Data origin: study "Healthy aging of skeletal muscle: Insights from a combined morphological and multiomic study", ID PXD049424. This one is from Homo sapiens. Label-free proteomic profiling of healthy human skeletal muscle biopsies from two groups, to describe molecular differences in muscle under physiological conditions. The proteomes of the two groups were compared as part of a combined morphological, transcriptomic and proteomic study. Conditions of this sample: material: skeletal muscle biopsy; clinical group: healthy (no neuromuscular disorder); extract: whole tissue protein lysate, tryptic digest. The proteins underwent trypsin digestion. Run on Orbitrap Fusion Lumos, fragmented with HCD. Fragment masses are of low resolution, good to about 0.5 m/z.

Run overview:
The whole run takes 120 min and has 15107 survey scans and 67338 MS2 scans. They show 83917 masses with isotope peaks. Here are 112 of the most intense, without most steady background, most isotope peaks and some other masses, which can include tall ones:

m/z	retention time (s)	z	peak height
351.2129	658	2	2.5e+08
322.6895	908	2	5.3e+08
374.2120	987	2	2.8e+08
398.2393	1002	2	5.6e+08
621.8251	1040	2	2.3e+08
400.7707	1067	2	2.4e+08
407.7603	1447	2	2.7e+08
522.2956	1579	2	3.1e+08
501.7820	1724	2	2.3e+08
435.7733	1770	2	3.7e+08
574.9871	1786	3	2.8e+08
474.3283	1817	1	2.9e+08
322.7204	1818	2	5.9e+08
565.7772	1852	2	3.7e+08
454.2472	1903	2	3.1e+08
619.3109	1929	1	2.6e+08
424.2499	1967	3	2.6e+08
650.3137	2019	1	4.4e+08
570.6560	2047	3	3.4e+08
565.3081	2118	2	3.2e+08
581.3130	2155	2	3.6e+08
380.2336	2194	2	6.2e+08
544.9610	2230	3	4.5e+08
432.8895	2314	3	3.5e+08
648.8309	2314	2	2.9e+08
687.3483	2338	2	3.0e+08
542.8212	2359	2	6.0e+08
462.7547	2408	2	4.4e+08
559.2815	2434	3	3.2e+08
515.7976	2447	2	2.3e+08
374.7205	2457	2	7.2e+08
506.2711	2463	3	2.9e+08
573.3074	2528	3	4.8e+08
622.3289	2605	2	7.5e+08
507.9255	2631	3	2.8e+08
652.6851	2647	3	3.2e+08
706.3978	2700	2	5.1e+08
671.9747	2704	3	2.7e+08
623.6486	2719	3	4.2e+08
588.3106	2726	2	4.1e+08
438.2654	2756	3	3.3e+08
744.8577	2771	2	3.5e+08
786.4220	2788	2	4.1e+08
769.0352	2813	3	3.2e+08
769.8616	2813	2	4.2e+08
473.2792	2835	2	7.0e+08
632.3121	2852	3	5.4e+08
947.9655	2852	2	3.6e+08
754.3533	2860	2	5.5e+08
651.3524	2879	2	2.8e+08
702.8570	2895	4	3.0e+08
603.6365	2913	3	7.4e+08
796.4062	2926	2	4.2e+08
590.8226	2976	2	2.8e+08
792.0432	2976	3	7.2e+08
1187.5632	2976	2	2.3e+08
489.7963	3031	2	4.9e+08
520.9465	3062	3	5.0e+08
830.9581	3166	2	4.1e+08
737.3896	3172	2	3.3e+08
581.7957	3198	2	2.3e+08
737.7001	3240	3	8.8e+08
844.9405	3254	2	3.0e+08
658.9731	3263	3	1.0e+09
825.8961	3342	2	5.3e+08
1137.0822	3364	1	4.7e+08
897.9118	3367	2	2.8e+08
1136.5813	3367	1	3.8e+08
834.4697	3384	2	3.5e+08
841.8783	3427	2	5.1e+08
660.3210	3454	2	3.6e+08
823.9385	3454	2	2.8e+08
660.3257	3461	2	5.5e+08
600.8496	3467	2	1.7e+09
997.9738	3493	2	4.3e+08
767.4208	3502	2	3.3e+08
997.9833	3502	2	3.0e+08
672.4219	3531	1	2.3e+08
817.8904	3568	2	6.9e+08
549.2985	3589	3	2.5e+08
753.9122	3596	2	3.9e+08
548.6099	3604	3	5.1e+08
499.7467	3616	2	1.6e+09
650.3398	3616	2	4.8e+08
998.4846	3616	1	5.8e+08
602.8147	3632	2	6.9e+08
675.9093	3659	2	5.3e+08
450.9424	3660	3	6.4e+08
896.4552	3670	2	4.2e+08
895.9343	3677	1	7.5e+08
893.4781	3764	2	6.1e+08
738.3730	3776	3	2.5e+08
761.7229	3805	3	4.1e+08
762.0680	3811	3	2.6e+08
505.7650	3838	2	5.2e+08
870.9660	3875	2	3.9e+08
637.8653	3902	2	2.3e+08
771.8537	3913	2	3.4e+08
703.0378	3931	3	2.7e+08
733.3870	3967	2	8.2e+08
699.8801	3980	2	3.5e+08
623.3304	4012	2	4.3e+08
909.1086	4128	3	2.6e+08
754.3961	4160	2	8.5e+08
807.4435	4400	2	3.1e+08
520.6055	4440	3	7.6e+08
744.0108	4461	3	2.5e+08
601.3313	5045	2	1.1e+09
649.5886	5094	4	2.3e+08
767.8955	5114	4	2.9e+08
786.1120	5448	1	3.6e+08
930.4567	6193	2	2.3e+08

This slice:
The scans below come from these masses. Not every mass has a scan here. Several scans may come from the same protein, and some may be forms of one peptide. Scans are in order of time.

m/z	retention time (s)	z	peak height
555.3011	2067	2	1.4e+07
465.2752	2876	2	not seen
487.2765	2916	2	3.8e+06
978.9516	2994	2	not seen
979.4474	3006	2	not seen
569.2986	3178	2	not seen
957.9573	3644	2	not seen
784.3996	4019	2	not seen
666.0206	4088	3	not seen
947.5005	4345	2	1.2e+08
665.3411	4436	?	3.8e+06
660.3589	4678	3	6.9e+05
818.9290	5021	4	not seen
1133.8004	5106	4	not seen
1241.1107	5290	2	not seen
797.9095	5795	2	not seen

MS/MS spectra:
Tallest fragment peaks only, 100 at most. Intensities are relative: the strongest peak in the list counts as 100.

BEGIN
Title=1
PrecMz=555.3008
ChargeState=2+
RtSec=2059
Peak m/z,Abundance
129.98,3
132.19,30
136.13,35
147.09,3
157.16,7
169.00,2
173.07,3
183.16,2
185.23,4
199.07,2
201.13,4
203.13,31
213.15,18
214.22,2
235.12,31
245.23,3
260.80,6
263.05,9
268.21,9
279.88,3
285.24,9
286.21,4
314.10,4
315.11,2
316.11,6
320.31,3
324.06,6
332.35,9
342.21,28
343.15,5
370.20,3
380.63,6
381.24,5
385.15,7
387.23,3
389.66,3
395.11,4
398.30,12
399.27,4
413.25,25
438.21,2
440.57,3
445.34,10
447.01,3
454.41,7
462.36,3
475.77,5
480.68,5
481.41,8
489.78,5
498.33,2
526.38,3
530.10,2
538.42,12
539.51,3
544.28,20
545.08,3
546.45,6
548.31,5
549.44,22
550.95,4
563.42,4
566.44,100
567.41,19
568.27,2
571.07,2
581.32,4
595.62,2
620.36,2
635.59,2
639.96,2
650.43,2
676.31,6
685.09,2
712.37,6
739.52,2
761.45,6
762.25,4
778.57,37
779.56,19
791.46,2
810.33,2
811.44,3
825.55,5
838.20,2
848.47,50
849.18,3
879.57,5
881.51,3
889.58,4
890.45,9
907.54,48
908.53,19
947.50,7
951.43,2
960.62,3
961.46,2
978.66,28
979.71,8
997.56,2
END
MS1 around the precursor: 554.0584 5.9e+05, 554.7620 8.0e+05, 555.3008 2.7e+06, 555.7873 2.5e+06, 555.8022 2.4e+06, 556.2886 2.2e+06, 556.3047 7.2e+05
Putative peptide: QRLPAPDEAI (firm, 99%)
Source protein: Glycogen phosphorylase, muscle form (PYGM, P11217)
Identified fragments: 132.19 y1 | 185.23 y2-H2O | 203.13 y2 | 268.21 b2-NH3 | 285.24 b2 | 332.35 y3 | 398.30 b3 | 399.27 b3 isotope | 526.38 y5-H2O | 538.42 a5 | 544.28 y5 | 545.08 y5 isotope | 548.31 b5-H2O | 549.44 b5-NH3 | 566.44 b5 | 567.41 b5 isotope | 712.37 y7 | 761.45 b7-NH3 | 778.57 b7 | 779.56 b7 isotope | 825.55 y8 | 879.57 a8 | 889.58 b8-H2O | 890.45 b8-NH3 | 907.54 b8 | 908.53 b8 isotope | 960.62 b9-H2O | 978.66 b9 | 979.71 b9 isotope

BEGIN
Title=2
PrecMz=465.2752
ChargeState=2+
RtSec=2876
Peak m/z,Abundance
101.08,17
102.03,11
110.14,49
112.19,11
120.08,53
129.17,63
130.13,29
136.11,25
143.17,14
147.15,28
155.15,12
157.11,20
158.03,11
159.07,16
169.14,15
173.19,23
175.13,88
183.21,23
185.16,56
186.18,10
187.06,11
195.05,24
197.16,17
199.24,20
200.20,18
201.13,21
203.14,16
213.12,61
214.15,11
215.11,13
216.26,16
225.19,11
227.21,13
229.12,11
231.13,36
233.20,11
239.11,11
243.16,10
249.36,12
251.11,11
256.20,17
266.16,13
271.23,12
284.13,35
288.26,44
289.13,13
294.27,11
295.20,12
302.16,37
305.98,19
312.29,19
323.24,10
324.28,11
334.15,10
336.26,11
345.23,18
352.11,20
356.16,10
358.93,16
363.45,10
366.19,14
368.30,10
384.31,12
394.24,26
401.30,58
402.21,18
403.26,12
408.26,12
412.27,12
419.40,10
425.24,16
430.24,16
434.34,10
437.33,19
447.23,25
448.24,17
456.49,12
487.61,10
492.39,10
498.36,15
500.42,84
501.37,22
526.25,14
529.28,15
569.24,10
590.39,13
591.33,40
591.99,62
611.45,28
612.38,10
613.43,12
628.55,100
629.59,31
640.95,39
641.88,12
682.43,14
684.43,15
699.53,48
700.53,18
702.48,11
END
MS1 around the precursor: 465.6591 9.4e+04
Putative peptide: (fo)-TTAQVLIR (good, 90%)
Source protein: Aldo-keto reductase family 1 member B1 (AKR1B1, P15121) (or a close relative)
Identified fragments: 130.13 b1 | 157.11 y1-H2O | 175.13 y1 | 203.14 a2 | 213.12 b2-H2O | 231.13 b2 | 271.23 y2-NH3 | 284.13 b3-H2O | 288.26 y2 | 302.16 b3 | 384.31 y3-NH3 | 401.30 y3 | 402.21 y3 isotope | 412.27 b4-H2O | 430.24 b4 | 456.49 p-H2O 2+ | 500.42 y4 | 501.37 y4 isotope | 529.28 b5 | 628.55 y5 | 629.59 y5 isotope | 699.53 y6 | 700.53 y6 isotope

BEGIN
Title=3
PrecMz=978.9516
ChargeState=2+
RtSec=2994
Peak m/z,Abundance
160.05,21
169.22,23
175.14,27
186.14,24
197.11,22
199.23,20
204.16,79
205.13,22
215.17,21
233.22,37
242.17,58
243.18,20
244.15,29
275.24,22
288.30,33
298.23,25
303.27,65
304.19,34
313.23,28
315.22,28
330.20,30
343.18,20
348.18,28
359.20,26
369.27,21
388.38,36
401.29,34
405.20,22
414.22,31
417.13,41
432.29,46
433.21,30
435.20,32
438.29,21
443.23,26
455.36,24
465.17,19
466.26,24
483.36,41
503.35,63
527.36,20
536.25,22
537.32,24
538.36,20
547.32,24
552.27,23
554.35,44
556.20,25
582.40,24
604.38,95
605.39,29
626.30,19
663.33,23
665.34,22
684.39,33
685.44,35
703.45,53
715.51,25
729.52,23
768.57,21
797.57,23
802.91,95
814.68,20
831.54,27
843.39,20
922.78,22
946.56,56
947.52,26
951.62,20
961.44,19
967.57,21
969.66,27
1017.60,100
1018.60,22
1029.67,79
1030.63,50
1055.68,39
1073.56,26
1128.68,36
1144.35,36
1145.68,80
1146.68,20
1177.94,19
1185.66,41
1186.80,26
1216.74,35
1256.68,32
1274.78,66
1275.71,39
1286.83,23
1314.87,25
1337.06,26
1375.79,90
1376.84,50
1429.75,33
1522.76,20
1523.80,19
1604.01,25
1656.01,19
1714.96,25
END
Putative peptide: MTDSFTEQADQVTAEVGK (firm, 99%)
Source protein: Dihydropteridine reductase (QDPR, P09417)
Identified fragments: 186.14 y2-H2O | 204.16 y2 | 215.17 b2-H2O | 233.22 b2 | 303.27 y3 | 330.20 b3-H2O | 348.18 b3 | 417.13 b4-H2O | 432.29 y4 | 435.20 b4 | 503.35 y5 | 582.40 b5 | 604.38 y6 | 605.39 y6 isotope | 665.34 b6-H2O | 703.45 y7 | 831.54 y8 | 946.56 y9 | 947.52 y9 isotope | 1017.60 y10 | 1018.60 y10 isotope | 1145.68 y11 | 1146.68 y11 isotope | 1274.78 y12 | 1275.71 y12 isotope | 1375.79 y13 | 1376.84 y13 isotope | 1522.76 y14 | 1523.80 y14 isotope

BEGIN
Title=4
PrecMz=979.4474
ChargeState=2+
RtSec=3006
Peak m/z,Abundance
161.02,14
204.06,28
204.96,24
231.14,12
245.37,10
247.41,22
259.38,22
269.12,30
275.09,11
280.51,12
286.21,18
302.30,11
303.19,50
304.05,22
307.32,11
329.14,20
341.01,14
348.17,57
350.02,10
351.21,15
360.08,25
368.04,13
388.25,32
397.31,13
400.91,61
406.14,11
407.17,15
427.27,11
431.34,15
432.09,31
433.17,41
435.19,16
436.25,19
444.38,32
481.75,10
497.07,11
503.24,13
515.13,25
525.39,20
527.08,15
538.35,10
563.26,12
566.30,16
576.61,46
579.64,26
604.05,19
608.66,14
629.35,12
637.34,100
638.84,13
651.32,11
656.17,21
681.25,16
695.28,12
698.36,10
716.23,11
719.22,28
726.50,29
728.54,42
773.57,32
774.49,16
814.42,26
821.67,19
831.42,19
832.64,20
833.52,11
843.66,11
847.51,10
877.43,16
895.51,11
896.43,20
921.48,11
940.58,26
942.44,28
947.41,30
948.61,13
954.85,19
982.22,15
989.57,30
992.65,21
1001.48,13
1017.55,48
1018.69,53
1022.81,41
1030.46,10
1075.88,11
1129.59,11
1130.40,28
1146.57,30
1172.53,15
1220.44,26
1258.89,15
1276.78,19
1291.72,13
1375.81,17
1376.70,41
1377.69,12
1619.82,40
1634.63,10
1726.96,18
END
Relative to scan 3, this peptide measures about 0.99 Da heavier. Recurring here: that scan's b3, b4, y2, y3, y4 and y5.
Putative peptide: MTDSFTEQADQ(deam)VTAEVGK (fair, 75%) or MTDSFTEQADQVTAEVGK via the M+1 peak (speculative, 5%) or another sequence or form (speculative, 20%)
Source protein: Dihydropteridine reductase (QDPR, P09417), if the peptide is right
Identified fragments for the leading candidate: 204.06 y2 | 286.21 y3-NH3 | 303.19 y3 | 348.17 b3 | 407.17 a4 | 432.09 y4 | 435.19 b4 | 503.24 y5 | 814.42 y8-H2O | 947.41 y9 | 948.61 y9 isotope | 1001.48 y10-NH3 | 1018.69 y10 | 1146.57 y11 | 1376.70 y13 | 1377.69 y13 isotope

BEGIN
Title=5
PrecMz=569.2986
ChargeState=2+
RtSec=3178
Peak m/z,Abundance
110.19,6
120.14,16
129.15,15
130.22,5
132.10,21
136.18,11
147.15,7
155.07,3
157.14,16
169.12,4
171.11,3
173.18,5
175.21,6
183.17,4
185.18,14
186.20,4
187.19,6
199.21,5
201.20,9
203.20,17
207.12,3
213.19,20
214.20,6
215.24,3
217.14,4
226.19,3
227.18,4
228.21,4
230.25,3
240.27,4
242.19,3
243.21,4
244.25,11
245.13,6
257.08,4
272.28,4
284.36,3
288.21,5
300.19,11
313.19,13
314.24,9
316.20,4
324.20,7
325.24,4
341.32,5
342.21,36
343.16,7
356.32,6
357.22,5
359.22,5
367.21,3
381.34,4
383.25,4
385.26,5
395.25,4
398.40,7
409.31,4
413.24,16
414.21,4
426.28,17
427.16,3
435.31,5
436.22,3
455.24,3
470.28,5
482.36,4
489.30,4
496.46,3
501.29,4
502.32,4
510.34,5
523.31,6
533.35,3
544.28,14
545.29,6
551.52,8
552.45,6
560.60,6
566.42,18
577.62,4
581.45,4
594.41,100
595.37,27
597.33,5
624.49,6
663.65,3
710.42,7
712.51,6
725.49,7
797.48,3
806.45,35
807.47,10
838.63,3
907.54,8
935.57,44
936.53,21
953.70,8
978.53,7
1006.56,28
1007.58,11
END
Compared with scan 1, this peptide measures about 28.00 Da heavier. The peaks in common include that scan's y1, y2 and y5. Shifted by that mass: that scan's b2 to 313.19, b3 to 426.28, b5 to 594.41, b7 to 806.45, b8 to 935.57.
Putative peptide: (fo)-QRLPAPDEAI (good, 90%)
Source protein: Glycogen phosphorylase, muscle form (PYGM, P11217)
Identified fragments: 129.15 a1 | 132.10 y1 | 157.14 b1 | 185.18 y2-H2O | 203.20 y2 | 313.19 b2 | 409.31 b3-NH3 | 426.28 b3 | 427.16 b3 isotope | 523.31 b4 | 544.28 y5 | 545.29 y5 isotope | 566.42 a5 | 594.41 b5 | 595.37 b5 isotope | 597.33 y6-H2O | 806.45 b7 | 907.54 a8 | 935.57 b8 | 936.53 b8 isotope | 1006.56 b9 | 1007.58 b9 isotope

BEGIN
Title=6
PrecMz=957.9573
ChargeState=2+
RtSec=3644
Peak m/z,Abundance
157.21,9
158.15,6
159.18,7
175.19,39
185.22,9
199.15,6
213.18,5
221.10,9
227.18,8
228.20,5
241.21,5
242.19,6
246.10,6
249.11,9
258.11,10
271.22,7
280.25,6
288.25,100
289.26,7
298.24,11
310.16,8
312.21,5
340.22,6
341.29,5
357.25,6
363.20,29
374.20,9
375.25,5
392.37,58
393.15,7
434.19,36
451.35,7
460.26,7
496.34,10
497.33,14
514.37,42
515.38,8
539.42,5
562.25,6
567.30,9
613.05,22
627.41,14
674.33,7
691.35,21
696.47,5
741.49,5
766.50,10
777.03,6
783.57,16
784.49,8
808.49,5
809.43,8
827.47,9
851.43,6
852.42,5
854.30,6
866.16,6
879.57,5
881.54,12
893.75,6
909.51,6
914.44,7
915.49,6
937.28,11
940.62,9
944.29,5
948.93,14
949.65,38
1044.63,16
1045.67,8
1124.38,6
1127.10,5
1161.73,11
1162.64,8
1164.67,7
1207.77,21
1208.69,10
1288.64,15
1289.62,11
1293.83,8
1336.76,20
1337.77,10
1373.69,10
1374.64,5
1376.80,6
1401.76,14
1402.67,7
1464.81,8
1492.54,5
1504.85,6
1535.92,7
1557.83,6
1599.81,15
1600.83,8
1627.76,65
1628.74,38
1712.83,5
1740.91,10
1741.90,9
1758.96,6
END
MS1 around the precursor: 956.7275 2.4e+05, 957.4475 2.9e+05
Putative peptide: (fo)-GYNAQEYYDRIPELR (good, 85%) or another sequence or form (speculative, 15%)
Source protein: Glycogen phosphorylase, muscle form (PYGM, P11217)
Identified fragments: 157.21 y1-H2O | 175.19 y1 | 221.10 a2 | 249.11 b2 | 271.22 y2-NH3 | 288.25 y2 | 363.20 b3 | 434.19 b4 | 496.34 y4-H2O | 497.33 y4-NH3 | 514.37 y4 | 515.38 y4 isotope | 562.25 b5 | 613.05 y9 2+ | 627.41 y5 | 674.33 b6-NH3 | 691.35 b6 | 766.50 y6-NH3 | 777.03 y12 2+ | 783.57 y6 | 784.49 y6 isotope | 854.30 b7 | 881.54 y7-NH3 | 948.93 p-H2O 2+ | 1044.63 y8-NH3 | 1045.67 y8-NH3 isotope | 1207.77 y9-NH3 | 1208.69 y9-NH3 isotope | 1288.64 b10 | 1289.62 b10 isotope | 1336.76 y10-NH3 | 1337.77 y10-NH3 isotope | 1373.69 a11 | 1401.76 b11 | 1402.67 b11 isotope | 1464.81 y11-NH3 | 1599.81 a13 | 1627.76 b13 | 1628.74 b13 isotope | 1712.83 a14 | 1740.91 b14 | 1741.90 b14 isotope

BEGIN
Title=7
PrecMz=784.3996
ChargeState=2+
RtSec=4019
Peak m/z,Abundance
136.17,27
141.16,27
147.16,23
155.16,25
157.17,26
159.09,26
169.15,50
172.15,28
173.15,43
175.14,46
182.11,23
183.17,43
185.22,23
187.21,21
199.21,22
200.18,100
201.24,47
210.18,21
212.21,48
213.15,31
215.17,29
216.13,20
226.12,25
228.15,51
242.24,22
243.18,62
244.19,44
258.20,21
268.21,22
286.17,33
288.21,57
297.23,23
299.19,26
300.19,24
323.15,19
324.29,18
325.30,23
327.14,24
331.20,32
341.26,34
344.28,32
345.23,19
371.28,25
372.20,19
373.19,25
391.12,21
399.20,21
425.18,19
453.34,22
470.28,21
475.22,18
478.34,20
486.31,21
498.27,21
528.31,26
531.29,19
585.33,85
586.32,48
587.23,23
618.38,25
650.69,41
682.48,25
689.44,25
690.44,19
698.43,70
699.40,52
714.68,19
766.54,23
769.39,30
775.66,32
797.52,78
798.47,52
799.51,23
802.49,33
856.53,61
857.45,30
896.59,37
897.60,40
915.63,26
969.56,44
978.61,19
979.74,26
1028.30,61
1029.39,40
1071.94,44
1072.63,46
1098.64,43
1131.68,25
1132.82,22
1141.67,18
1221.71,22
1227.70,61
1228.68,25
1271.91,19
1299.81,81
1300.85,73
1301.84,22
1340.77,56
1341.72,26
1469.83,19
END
Putative peptide: QVIEQ(deam)LSSGFFSPK (firm, 99%)
Source protein: Glycogen phosphorylase, muscle form (PYGM, P11217)
Identified fragments: 147.16 y1 | 200.18 a2 | 210.18 b2-H2O | 228.15 b2 | 331.20 y3 | 341.26 b3 | 453.34 b4-NH3 | 470.28 b4 | 478.34 y4 | 682.48 y6 | 769.39 y7 | 775.66 p-H2O 2+ | 856.53 y8 | 857.45 y8 isotope | 969.56 y9 | 1072.63 b10-H2O | 1098.64 y10 | 1227.70 y11 | 1228.68 y11 isotope | 1340.77 y12 | 1341.72 y12 isotope

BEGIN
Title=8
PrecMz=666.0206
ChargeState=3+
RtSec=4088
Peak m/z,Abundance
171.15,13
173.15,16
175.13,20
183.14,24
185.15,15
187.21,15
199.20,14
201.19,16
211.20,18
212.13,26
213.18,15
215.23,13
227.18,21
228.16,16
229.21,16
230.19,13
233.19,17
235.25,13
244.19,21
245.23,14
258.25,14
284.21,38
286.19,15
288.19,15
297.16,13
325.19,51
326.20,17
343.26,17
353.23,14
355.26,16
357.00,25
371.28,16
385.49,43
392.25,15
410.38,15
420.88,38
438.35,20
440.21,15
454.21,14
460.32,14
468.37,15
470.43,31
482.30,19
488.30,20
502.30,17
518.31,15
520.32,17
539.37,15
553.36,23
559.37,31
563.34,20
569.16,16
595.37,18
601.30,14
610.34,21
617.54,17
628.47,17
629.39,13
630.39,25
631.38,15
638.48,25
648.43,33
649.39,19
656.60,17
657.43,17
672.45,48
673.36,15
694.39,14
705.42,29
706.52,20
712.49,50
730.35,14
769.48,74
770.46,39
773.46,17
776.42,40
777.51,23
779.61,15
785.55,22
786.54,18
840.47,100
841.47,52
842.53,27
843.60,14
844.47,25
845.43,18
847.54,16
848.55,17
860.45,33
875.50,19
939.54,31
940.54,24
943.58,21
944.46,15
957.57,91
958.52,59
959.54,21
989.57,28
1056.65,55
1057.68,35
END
Putative peptide: IPNIYAIGDVVAGPM(ox)LAHK via the M+1 peak (speculative, 25%) or IPN(deam)IYAIGDVVAGPM(ox)LAHK (speculative, 10%) or another sequence or form (fair, 65%)
Source protein: Dihydrolipoyl dehydrogenase, mitochondrial (DLD, P09622), if the peptide is right
Identified fragments for the leading candidate: 211.20 b2 | 284.21 y2 | 325.19 b3 | 355.26 y3 | 385.49 y11 3+ or y7 2+ | 410.38 a4 | 420.88 y8 2+ | 438.35 b4 | 468.37 y4 | 470.43 y9 2+ | 601.30 b5 | 672.45 b6 | 673.36 b6 isotope | 694.39 y6-H2O | 712.49 y6 | 769.48 y7 | 770.46 y7 isotope | 779.61 y15 2+ | 785.55 b7 | 840.47 y8 | 841.47 y8 isotope | 939.54 y9 | 940.54 y9 isotope | 957.57 b9 | 958.52 b9 isotope | 1056.65 b10 | 1057.68 b10 isotope

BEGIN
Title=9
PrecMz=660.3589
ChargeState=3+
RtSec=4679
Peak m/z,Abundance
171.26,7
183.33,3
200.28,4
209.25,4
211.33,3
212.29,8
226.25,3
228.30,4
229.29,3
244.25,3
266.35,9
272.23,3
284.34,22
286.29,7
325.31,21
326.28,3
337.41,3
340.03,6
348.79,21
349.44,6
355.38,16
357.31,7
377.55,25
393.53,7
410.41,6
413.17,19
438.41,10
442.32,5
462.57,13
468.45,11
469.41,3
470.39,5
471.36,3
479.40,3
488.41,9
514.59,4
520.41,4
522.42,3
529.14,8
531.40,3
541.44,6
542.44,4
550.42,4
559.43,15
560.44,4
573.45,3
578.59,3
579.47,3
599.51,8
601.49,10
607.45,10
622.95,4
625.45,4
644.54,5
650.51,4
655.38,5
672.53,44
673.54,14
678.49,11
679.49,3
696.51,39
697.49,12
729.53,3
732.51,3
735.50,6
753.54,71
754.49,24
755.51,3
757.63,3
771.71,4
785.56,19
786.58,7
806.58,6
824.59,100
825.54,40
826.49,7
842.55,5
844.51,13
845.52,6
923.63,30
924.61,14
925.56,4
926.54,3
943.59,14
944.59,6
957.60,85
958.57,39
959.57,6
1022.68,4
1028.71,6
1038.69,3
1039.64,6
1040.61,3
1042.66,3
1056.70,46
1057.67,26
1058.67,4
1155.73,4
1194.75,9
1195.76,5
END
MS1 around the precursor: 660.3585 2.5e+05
Putative peptide: IPNIYAIGDVVAGPMLAHK (good, 90%)
Source protein: Dihydrolipoyl dehydrogenase, mitochondrial (DLD, P09622)
Identified fragments: 183.33 a2 | 211.33 b2 | 266.35 y2-H2O | 284.34 y2 | 325.31 b3 | 348.79 y6 2+ | 355.38 y3 | 377.55 y7 2+ | 438.41 b4 | 462.57 y9 2+ | 468.45 y4 | 469.41 y4 isotope | 479.40 b9 2+ | 599.51 y5 | 601.49 b5 | 672.53 b6 | 673.54 b6 isotope | 678.49 y6-H2O | 696.51 y6 | 697.49 y6 isotope | 735.50 y7-H2O | 753.54 y7 | 754.49 y7 isotope | 771.71 y15 2+ | 785.56 b7 | 786.58 b7 isotope | 806.58 y8-H2O | 824.59 y8 | 825.54 y8 isotope | 842.55 b8 | 923.63 y9 | 924.61 y9 isotope | 957.60 b9 | 958.57 b9 isotope | 1022.68 y10 | 1038.69 b10-H2O | 1056.70 b10 | 1057.67 b10 isotope | 1155.73 b11 | 1194.75 y12 | 1195.76 y12 isotope

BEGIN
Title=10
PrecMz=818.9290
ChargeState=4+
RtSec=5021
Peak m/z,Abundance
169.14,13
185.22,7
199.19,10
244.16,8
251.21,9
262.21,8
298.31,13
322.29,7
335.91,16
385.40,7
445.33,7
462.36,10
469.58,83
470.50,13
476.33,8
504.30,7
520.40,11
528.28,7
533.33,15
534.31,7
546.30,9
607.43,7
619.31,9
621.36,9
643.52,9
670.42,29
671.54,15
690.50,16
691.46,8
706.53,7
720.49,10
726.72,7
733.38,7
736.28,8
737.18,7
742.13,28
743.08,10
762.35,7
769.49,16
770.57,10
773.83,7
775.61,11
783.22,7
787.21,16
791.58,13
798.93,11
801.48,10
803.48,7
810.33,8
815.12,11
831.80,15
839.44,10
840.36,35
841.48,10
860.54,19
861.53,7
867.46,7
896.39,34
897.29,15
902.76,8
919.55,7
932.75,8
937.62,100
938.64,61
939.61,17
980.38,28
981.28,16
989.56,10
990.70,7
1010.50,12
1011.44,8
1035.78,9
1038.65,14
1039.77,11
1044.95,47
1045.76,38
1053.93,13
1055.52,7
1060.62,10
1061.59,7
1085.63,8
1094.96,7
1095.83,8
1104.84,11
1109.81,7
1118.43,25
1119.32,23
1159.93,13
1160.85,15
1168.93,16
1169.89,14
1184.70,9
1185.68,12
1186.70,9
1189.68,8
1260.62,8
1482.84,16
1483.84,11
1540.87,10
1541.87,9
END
Putative peptide: LLSHC(gsh)LLVTLAAHLPAEFTPAVHASLDK (fair, 70%) or another sequence or form (speculative, 30%)
Source protein: Hemoglobin subunit alpha (HBA1, P69905) (or a close relative), if the peptide is right
Identified fragments: 199.19 a2 | 244.16 y2-H2O | 262.21 y2 | 335.91 y6 2+ | 385.40 y7 2+ | 445.33 y4-NH3 | 462.36 y4 | 469.58 y9 2+ | 533.33 y5 | 534.31 y5 isotope | 643.52 b9 2+ | 670.42 y6 | 671.54 y6 isotope | 742.13 y14 2+ | 769.49 y7 | 770.57 y7 isotope | 839.44 b13 2+ | 840.36 y8 | 841.48 y8 isotope | 896.39 b14 2+ | 902.76 y17 2+ | 919.55 y9-H2O | 937.62 y9 | 938.64 y9 isotope | 980.38 b16 2+ | 1035.78 b17-H2O 2+ | 1038.65 y10 | 1039.77 y10 isotope | 1044.95 b17 2+ or y20 2+ | 1053.93 y27 3+ | 1118.43 b18 2+ | 1168.93 b19 2+ | 1184.70 b8 | 1185.68 y11 | 1186.70 y11 isotope | 1482.84 y14 | 1483.84 y14 isotope | 1540.87 b12 | 1541.87 b12 isotope

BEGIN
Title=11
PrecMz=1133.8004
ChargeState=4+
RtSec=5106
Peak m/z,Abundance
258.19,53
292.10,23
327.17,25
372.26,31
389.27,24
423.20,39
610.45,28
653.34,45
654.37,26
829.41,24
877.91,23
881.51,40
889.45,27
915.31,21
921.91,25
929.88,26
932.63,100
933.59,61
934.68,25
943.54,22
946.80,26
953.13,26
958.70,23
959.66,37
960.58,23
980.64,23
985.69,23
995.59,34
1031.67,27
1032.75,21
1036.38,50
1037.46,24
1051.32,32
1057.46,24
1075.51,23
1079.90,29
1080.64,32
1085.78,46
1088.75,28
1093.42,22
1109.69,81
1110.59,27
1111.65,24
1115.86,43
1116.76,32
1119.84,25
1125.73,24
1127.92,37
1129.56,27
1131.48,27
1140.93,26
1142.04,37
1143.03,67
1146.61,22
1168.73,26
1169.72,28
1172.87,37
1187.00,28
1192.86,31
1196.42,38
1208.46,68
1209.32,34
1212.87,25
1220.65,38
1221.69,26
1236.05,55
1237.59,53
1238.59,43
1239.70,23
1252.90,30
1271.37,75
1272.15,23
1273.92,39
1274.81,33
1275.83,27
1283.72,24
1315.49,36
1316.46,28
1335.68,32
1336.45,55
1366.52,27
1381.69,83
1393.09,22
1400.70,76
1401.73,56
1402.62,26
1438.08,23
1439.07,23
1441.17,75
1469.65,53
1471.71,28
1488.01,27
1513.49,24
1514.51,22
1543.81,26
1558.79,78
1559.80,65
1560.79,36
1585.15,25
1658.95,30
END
Putative peptide: SGINPFDSQEAKPYKN(deam)DPEILAMTNLVSAYQNNDITEFEK (tentative, 45%) or SGINPFDSQEAKPYKNDPEILAMTNLVSAYQNNDITEFEK via the M+1 peak (speculative, 30%) or SGINPFDSQEAKPYKNDPEILAMTN(deam)LVSAYQNNDITEFEK (speculative, 5%) or SGINPFDSQ(deam)EAKPYKNDPEILAMTNLVSAYQNNDITEFEK (speculative, 5%)
Source protein: COP9 signalosome complex subunit 2 (COPS2, P61201)
Identified fragments for the leading candidate: 258.19 b3 | 327.17 y5 2+ | 372.26 b4 | 423.20 y3 | 653.34 y5 | 829.41 y14 2+ | 881.51 y7 | 889.45 b16 2+ | 995.59 y8 | 1057.46 b10-H2O | 1075.51 b10 | 1109.69 y9 | 1110.59 y9 isotope | 1146.61 b11 | 1196.42 y31 3+ | 1208.46 b22 2+ | 1237.59 y10 | 1238.59 y10 isotope | 1381.69 b25 2+ | 1400.70 y11 | 1401.73 y11 isotope | 1471.71 y12 | 1488.01 b27 2+ | 1558.79 y13 | 1559.80 y13 isotope

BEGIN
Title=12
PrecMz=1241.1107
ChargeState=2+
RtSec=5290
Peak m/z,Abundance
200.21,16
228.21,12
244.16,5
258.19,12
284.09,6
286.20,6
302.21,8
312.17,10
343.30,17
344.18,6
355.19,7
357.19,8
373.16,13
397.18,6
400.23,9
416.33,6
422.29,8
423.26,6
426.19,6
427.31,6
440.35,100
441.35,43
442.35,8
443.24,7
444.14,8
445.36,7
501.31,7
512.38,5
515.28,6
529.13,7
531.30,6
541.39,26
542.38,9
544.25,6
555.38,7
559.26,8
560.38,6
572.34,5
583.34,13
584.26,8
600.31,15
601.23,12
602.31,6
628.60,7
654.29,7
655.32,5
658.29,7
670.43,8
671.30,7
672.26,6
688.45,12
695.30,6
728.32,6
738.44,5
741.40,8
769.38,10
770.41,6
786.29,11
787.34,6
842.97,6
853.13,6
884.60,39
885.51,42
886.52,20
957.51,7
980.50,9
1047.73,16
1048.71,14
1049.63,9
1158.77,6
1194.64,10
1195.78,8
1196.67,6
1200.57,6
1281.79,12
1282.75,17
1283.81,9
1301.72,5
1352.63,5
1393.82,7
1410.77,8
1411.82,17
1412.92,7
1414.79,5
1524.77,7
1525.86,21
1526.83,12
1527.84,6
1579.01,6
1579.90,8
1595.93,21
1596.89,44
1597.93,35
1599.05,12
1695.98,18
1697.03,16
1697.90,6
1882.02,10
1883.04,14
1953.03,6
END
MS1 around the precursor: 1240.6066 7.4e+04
Putative peptide: NIDGEAWVAN(deam)ESFYPVFTPPVK (good, 85%) or another sequence or form (speculative, 15%)
Source protein: AMP deaminase 1 (AMPD1, P23109)
Identified fragments: 200.21 a2 | 228.21 b2 | 343.30 b3 or y3 | 400.23 b4 | 422.29 y4-H2O | 440.35 y4 | 501.31 a5 | 512.38 b5-NH3 | 541.39 y5 | 542.38 y5 isotope | 572.34 a6 | 583.34 b6-NH3 | 600.31 b6 | 670.43 y6-H2O | 688.45 y6 | 769.38 b7-NH3 | 770.41 b7-NH3 isotope | 786.29 b7 | 787.34 b7 isotope | 884.60 y8 | 885.51 b8 | 886.52 b8 isotope | 1047.73 y9 | 1048.71 y9 isotope | 1194.64 y10 | 1195.78 y10 isotope | 1200.57 b11 | 1281.79 y11 | 1393.82 y12-NH3 | 1410.77 y12 | 1525.86 y13 | 1526.83 y13 isotope | 1579.01 y14-H2O | 1596.89 y14 | 1597.93 y14 isotope | 1695.98 y15 | 1697.03 y15 isotope | 1882.02 y16 | 1883.04 y16 isotope | 1953.03 y17

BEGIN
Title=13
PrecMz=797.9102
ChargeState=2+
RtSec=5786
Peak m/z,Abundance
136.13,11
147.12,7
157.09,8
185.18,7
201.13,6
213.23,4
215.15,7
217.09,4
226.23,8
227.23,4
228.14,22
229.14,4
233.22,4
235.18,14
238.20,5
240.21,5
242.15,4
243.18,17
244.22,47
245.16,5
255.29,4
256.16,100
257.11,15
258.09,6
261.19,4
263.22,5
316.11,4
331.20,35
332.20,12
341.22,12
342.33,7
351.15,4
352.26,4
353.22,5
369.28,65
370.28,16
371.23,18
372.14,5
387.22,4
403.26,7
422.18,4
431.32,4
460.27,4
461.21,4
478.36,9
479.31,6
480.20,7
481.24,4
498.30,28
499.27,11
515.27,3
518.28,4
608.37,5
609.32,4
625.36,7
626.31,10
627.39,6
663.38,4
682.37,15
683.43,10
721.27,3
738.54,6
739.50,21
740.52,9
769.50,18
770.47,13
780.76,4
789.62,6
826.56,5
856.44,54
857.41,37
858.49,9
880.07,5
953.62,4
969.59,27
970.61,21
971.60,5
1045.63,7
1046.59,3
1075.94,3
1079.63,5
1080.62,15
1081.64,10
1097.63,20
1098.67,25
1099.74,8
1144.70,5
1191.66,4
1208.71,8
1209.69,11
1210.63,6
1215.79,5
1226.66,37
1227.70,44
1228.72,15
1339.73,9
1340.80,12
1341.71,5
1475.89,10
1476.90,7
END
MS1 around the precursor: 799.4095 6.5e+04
Against scan 7, the neutral mass is about 27.02 Da heavier. Recurring here: that scan's y1, y3, y4, y6, y7, y8 and y9.
Putative peptide: (fo)-QVIEQLSSGFFSPK (good, 90%)
Source protein: Glycogen phosphorylase, muscle form (PYGM, P11217)
Identified fragments: 147.12 y1 | 157.09 b1 | 226.23 y2-H2O | 228.14 a2 | 238.20 b2-H2O | 244.22 y2 | 256.16 b2 | 331.20 y3 | 341.22 a3 | 352.26 b3-NH3 | 369.28 b3 | 370.28 b3 isotope | 460.27 y4-H2O | 461.21 y4-NH3 | 478.36 y4 | 480.20 b4-H2O | 498.30 b4 | 499.27 b4 isotope | 625.36 y5 | 626.31 b5 | 627.39 b5 isotope | 682.37 y6 | 739.50 b6 | 740.52 b6 isotope | 769.50 y7 | 826.56 b7 | 856.44 y8 | 857.41 y8 isotope | 969.59 y9 | 1079.63 y10-H2O | 1080.62 y10-NH3 | 1081.64 y10-NH3 isotope | 1097.63 y10 | 1208.71 y11-H2O | 1209.69 y11-NH3 | 1210.63 y11-NH3 isotope | 1226.66 y11 | 1339.73 y12

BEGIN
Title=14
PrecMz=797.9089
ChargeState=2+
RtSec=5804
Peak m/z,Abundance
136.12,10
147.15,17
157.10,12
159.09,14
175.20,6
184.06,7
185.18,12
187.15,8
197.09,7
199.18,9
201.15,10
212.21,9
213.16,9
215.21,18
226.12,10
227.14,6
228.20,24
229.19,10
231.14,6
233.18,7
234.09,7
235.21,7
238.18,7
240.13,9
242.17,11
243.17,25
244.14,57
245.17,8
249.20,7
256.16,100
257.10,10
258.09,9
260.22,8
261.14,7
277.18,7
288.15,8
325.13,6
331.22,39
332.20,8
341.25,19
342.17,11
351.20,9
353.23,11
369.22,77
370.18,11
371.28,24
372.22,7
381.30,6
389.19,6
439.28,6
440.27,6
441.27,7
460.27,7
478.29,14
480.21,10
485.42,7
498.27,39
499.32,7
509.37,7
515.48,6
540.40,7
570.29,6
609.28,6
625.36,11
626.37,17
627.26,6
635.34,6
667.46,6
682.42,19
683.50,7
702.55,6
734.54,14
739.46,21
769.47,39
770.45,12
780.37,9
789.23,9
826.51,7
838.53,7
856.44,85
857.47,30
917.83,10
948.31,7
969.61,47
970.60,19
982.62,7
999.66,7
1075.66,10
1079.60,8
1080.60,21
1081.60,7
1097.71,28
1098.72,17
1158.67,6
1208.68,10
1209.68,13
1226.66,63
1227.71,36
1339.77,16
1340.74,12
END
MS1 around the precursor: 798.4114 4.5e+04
Same precursor as scan 13 and at about the same time. The peaks in common include scan 13's y5, y6, y7, y8, y9, y10, y11 and y12.
Putative peptide: (fo)-QVIEQLSSGFFSPK (good, 90%)
Source protein: Glycogen phosphorylase, muscle form (PYGM, P11217)
Identified fragments: 147.15 y1 | 157.10 b1 | 226.12 y2-H2O | 228.20 a2 | 238.18 b2-H2O | 244.14 y2 | 256.16 b2 | 331.22 y3 | 341.25 a3 | 351.20 b3-H2O | 369.22 b3 | 370.18 b3 isotope | 460.27 y4-H2O | 478.29 y4 | 480.21 b4-H2O | 485.42 y9 2+ | 498.27 b4 | 499.32 b4 isotope | 609.28 b5-NH3 | 625.36 y5 | 626.37 b5 | 627.26 b5 isotope | 682.42 y6 | 683.50 y6 isotope | 739.46 b6 | 769.47 y7 | 770.45 y7 isotope | 789.23 p-H2O 2+ | 826.51 b7 | 838.53 y8-H2O | 856.44 y8 | 857.47 y8 isotope | 969.61 y9 | 1079.60 y10-H2O | 1080.60 y10-NH3 | 1081.60 y10-NH3 isotope | 1097.71 y10 | 1098.72 y10 isotope | 1208.68 y11-H2O | 1209.68 y11-NH3 | 1226.66 y11 | 1227.71 y11 isotope | 1339.77 y12 | 1340.74 y12 isotope

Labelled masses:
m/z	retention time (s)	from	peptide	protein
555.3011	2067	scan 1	QRLPAPDEAI	PYGM
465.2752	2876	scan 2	(fo)-TTAQVLIR	AKR1B1 (or a close relative)
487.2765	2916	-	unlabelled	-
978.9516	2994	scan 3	MTDSFTEQADQVTAEVGK	QDPR
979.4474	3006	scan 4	MTDSFTEQADQ(deam)VTAEVGK (uncertain)	QDPR, if the peptide is right
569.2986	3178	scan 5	(fo)-QRLPAPDEAI	PYGM
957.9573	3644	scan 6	(fo)-GYNAQEYYDRIPELR	PYGM
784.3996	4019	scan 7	QVIEQ(deam)LSSGFFSPK	PYGM
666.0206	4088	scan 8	IPNIYAIGDVVAGPM(ox)LAHK via the M+1 peak (only a guess)	DLD, if the peptide is right
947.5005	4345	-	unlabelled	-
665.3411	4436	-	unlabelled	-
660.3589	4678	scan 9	IPNIYAIGDVVAGPMLAHK	DLD
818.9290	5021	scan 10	LLSHC(gsh)LLVTLAAHLPAEFTPAVHASLDK (uncertain)	HBA1 (or a close relative), if the peptide is right
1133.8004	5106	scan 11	SGINPFDSQEAKPYKN(deam)DPEILAMTNLVSAYQNNDITEFEK (modification uncertain)	COPS2
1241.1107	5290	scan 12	NIDGEAWVAN(deam)ESFYPVFTPPVK	AMPD1
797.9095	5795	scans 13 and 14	(fo)-QVIEQLSSGFFSPK	PYGM

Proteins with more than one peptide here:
- Scans 1, 5, 6, 7, 13 and 14: 3 peptides of Glycogen phosphorylase, muscle form (PYGM, P11217). These scans cover residues 726-754 and 833-842 of its 842 residues.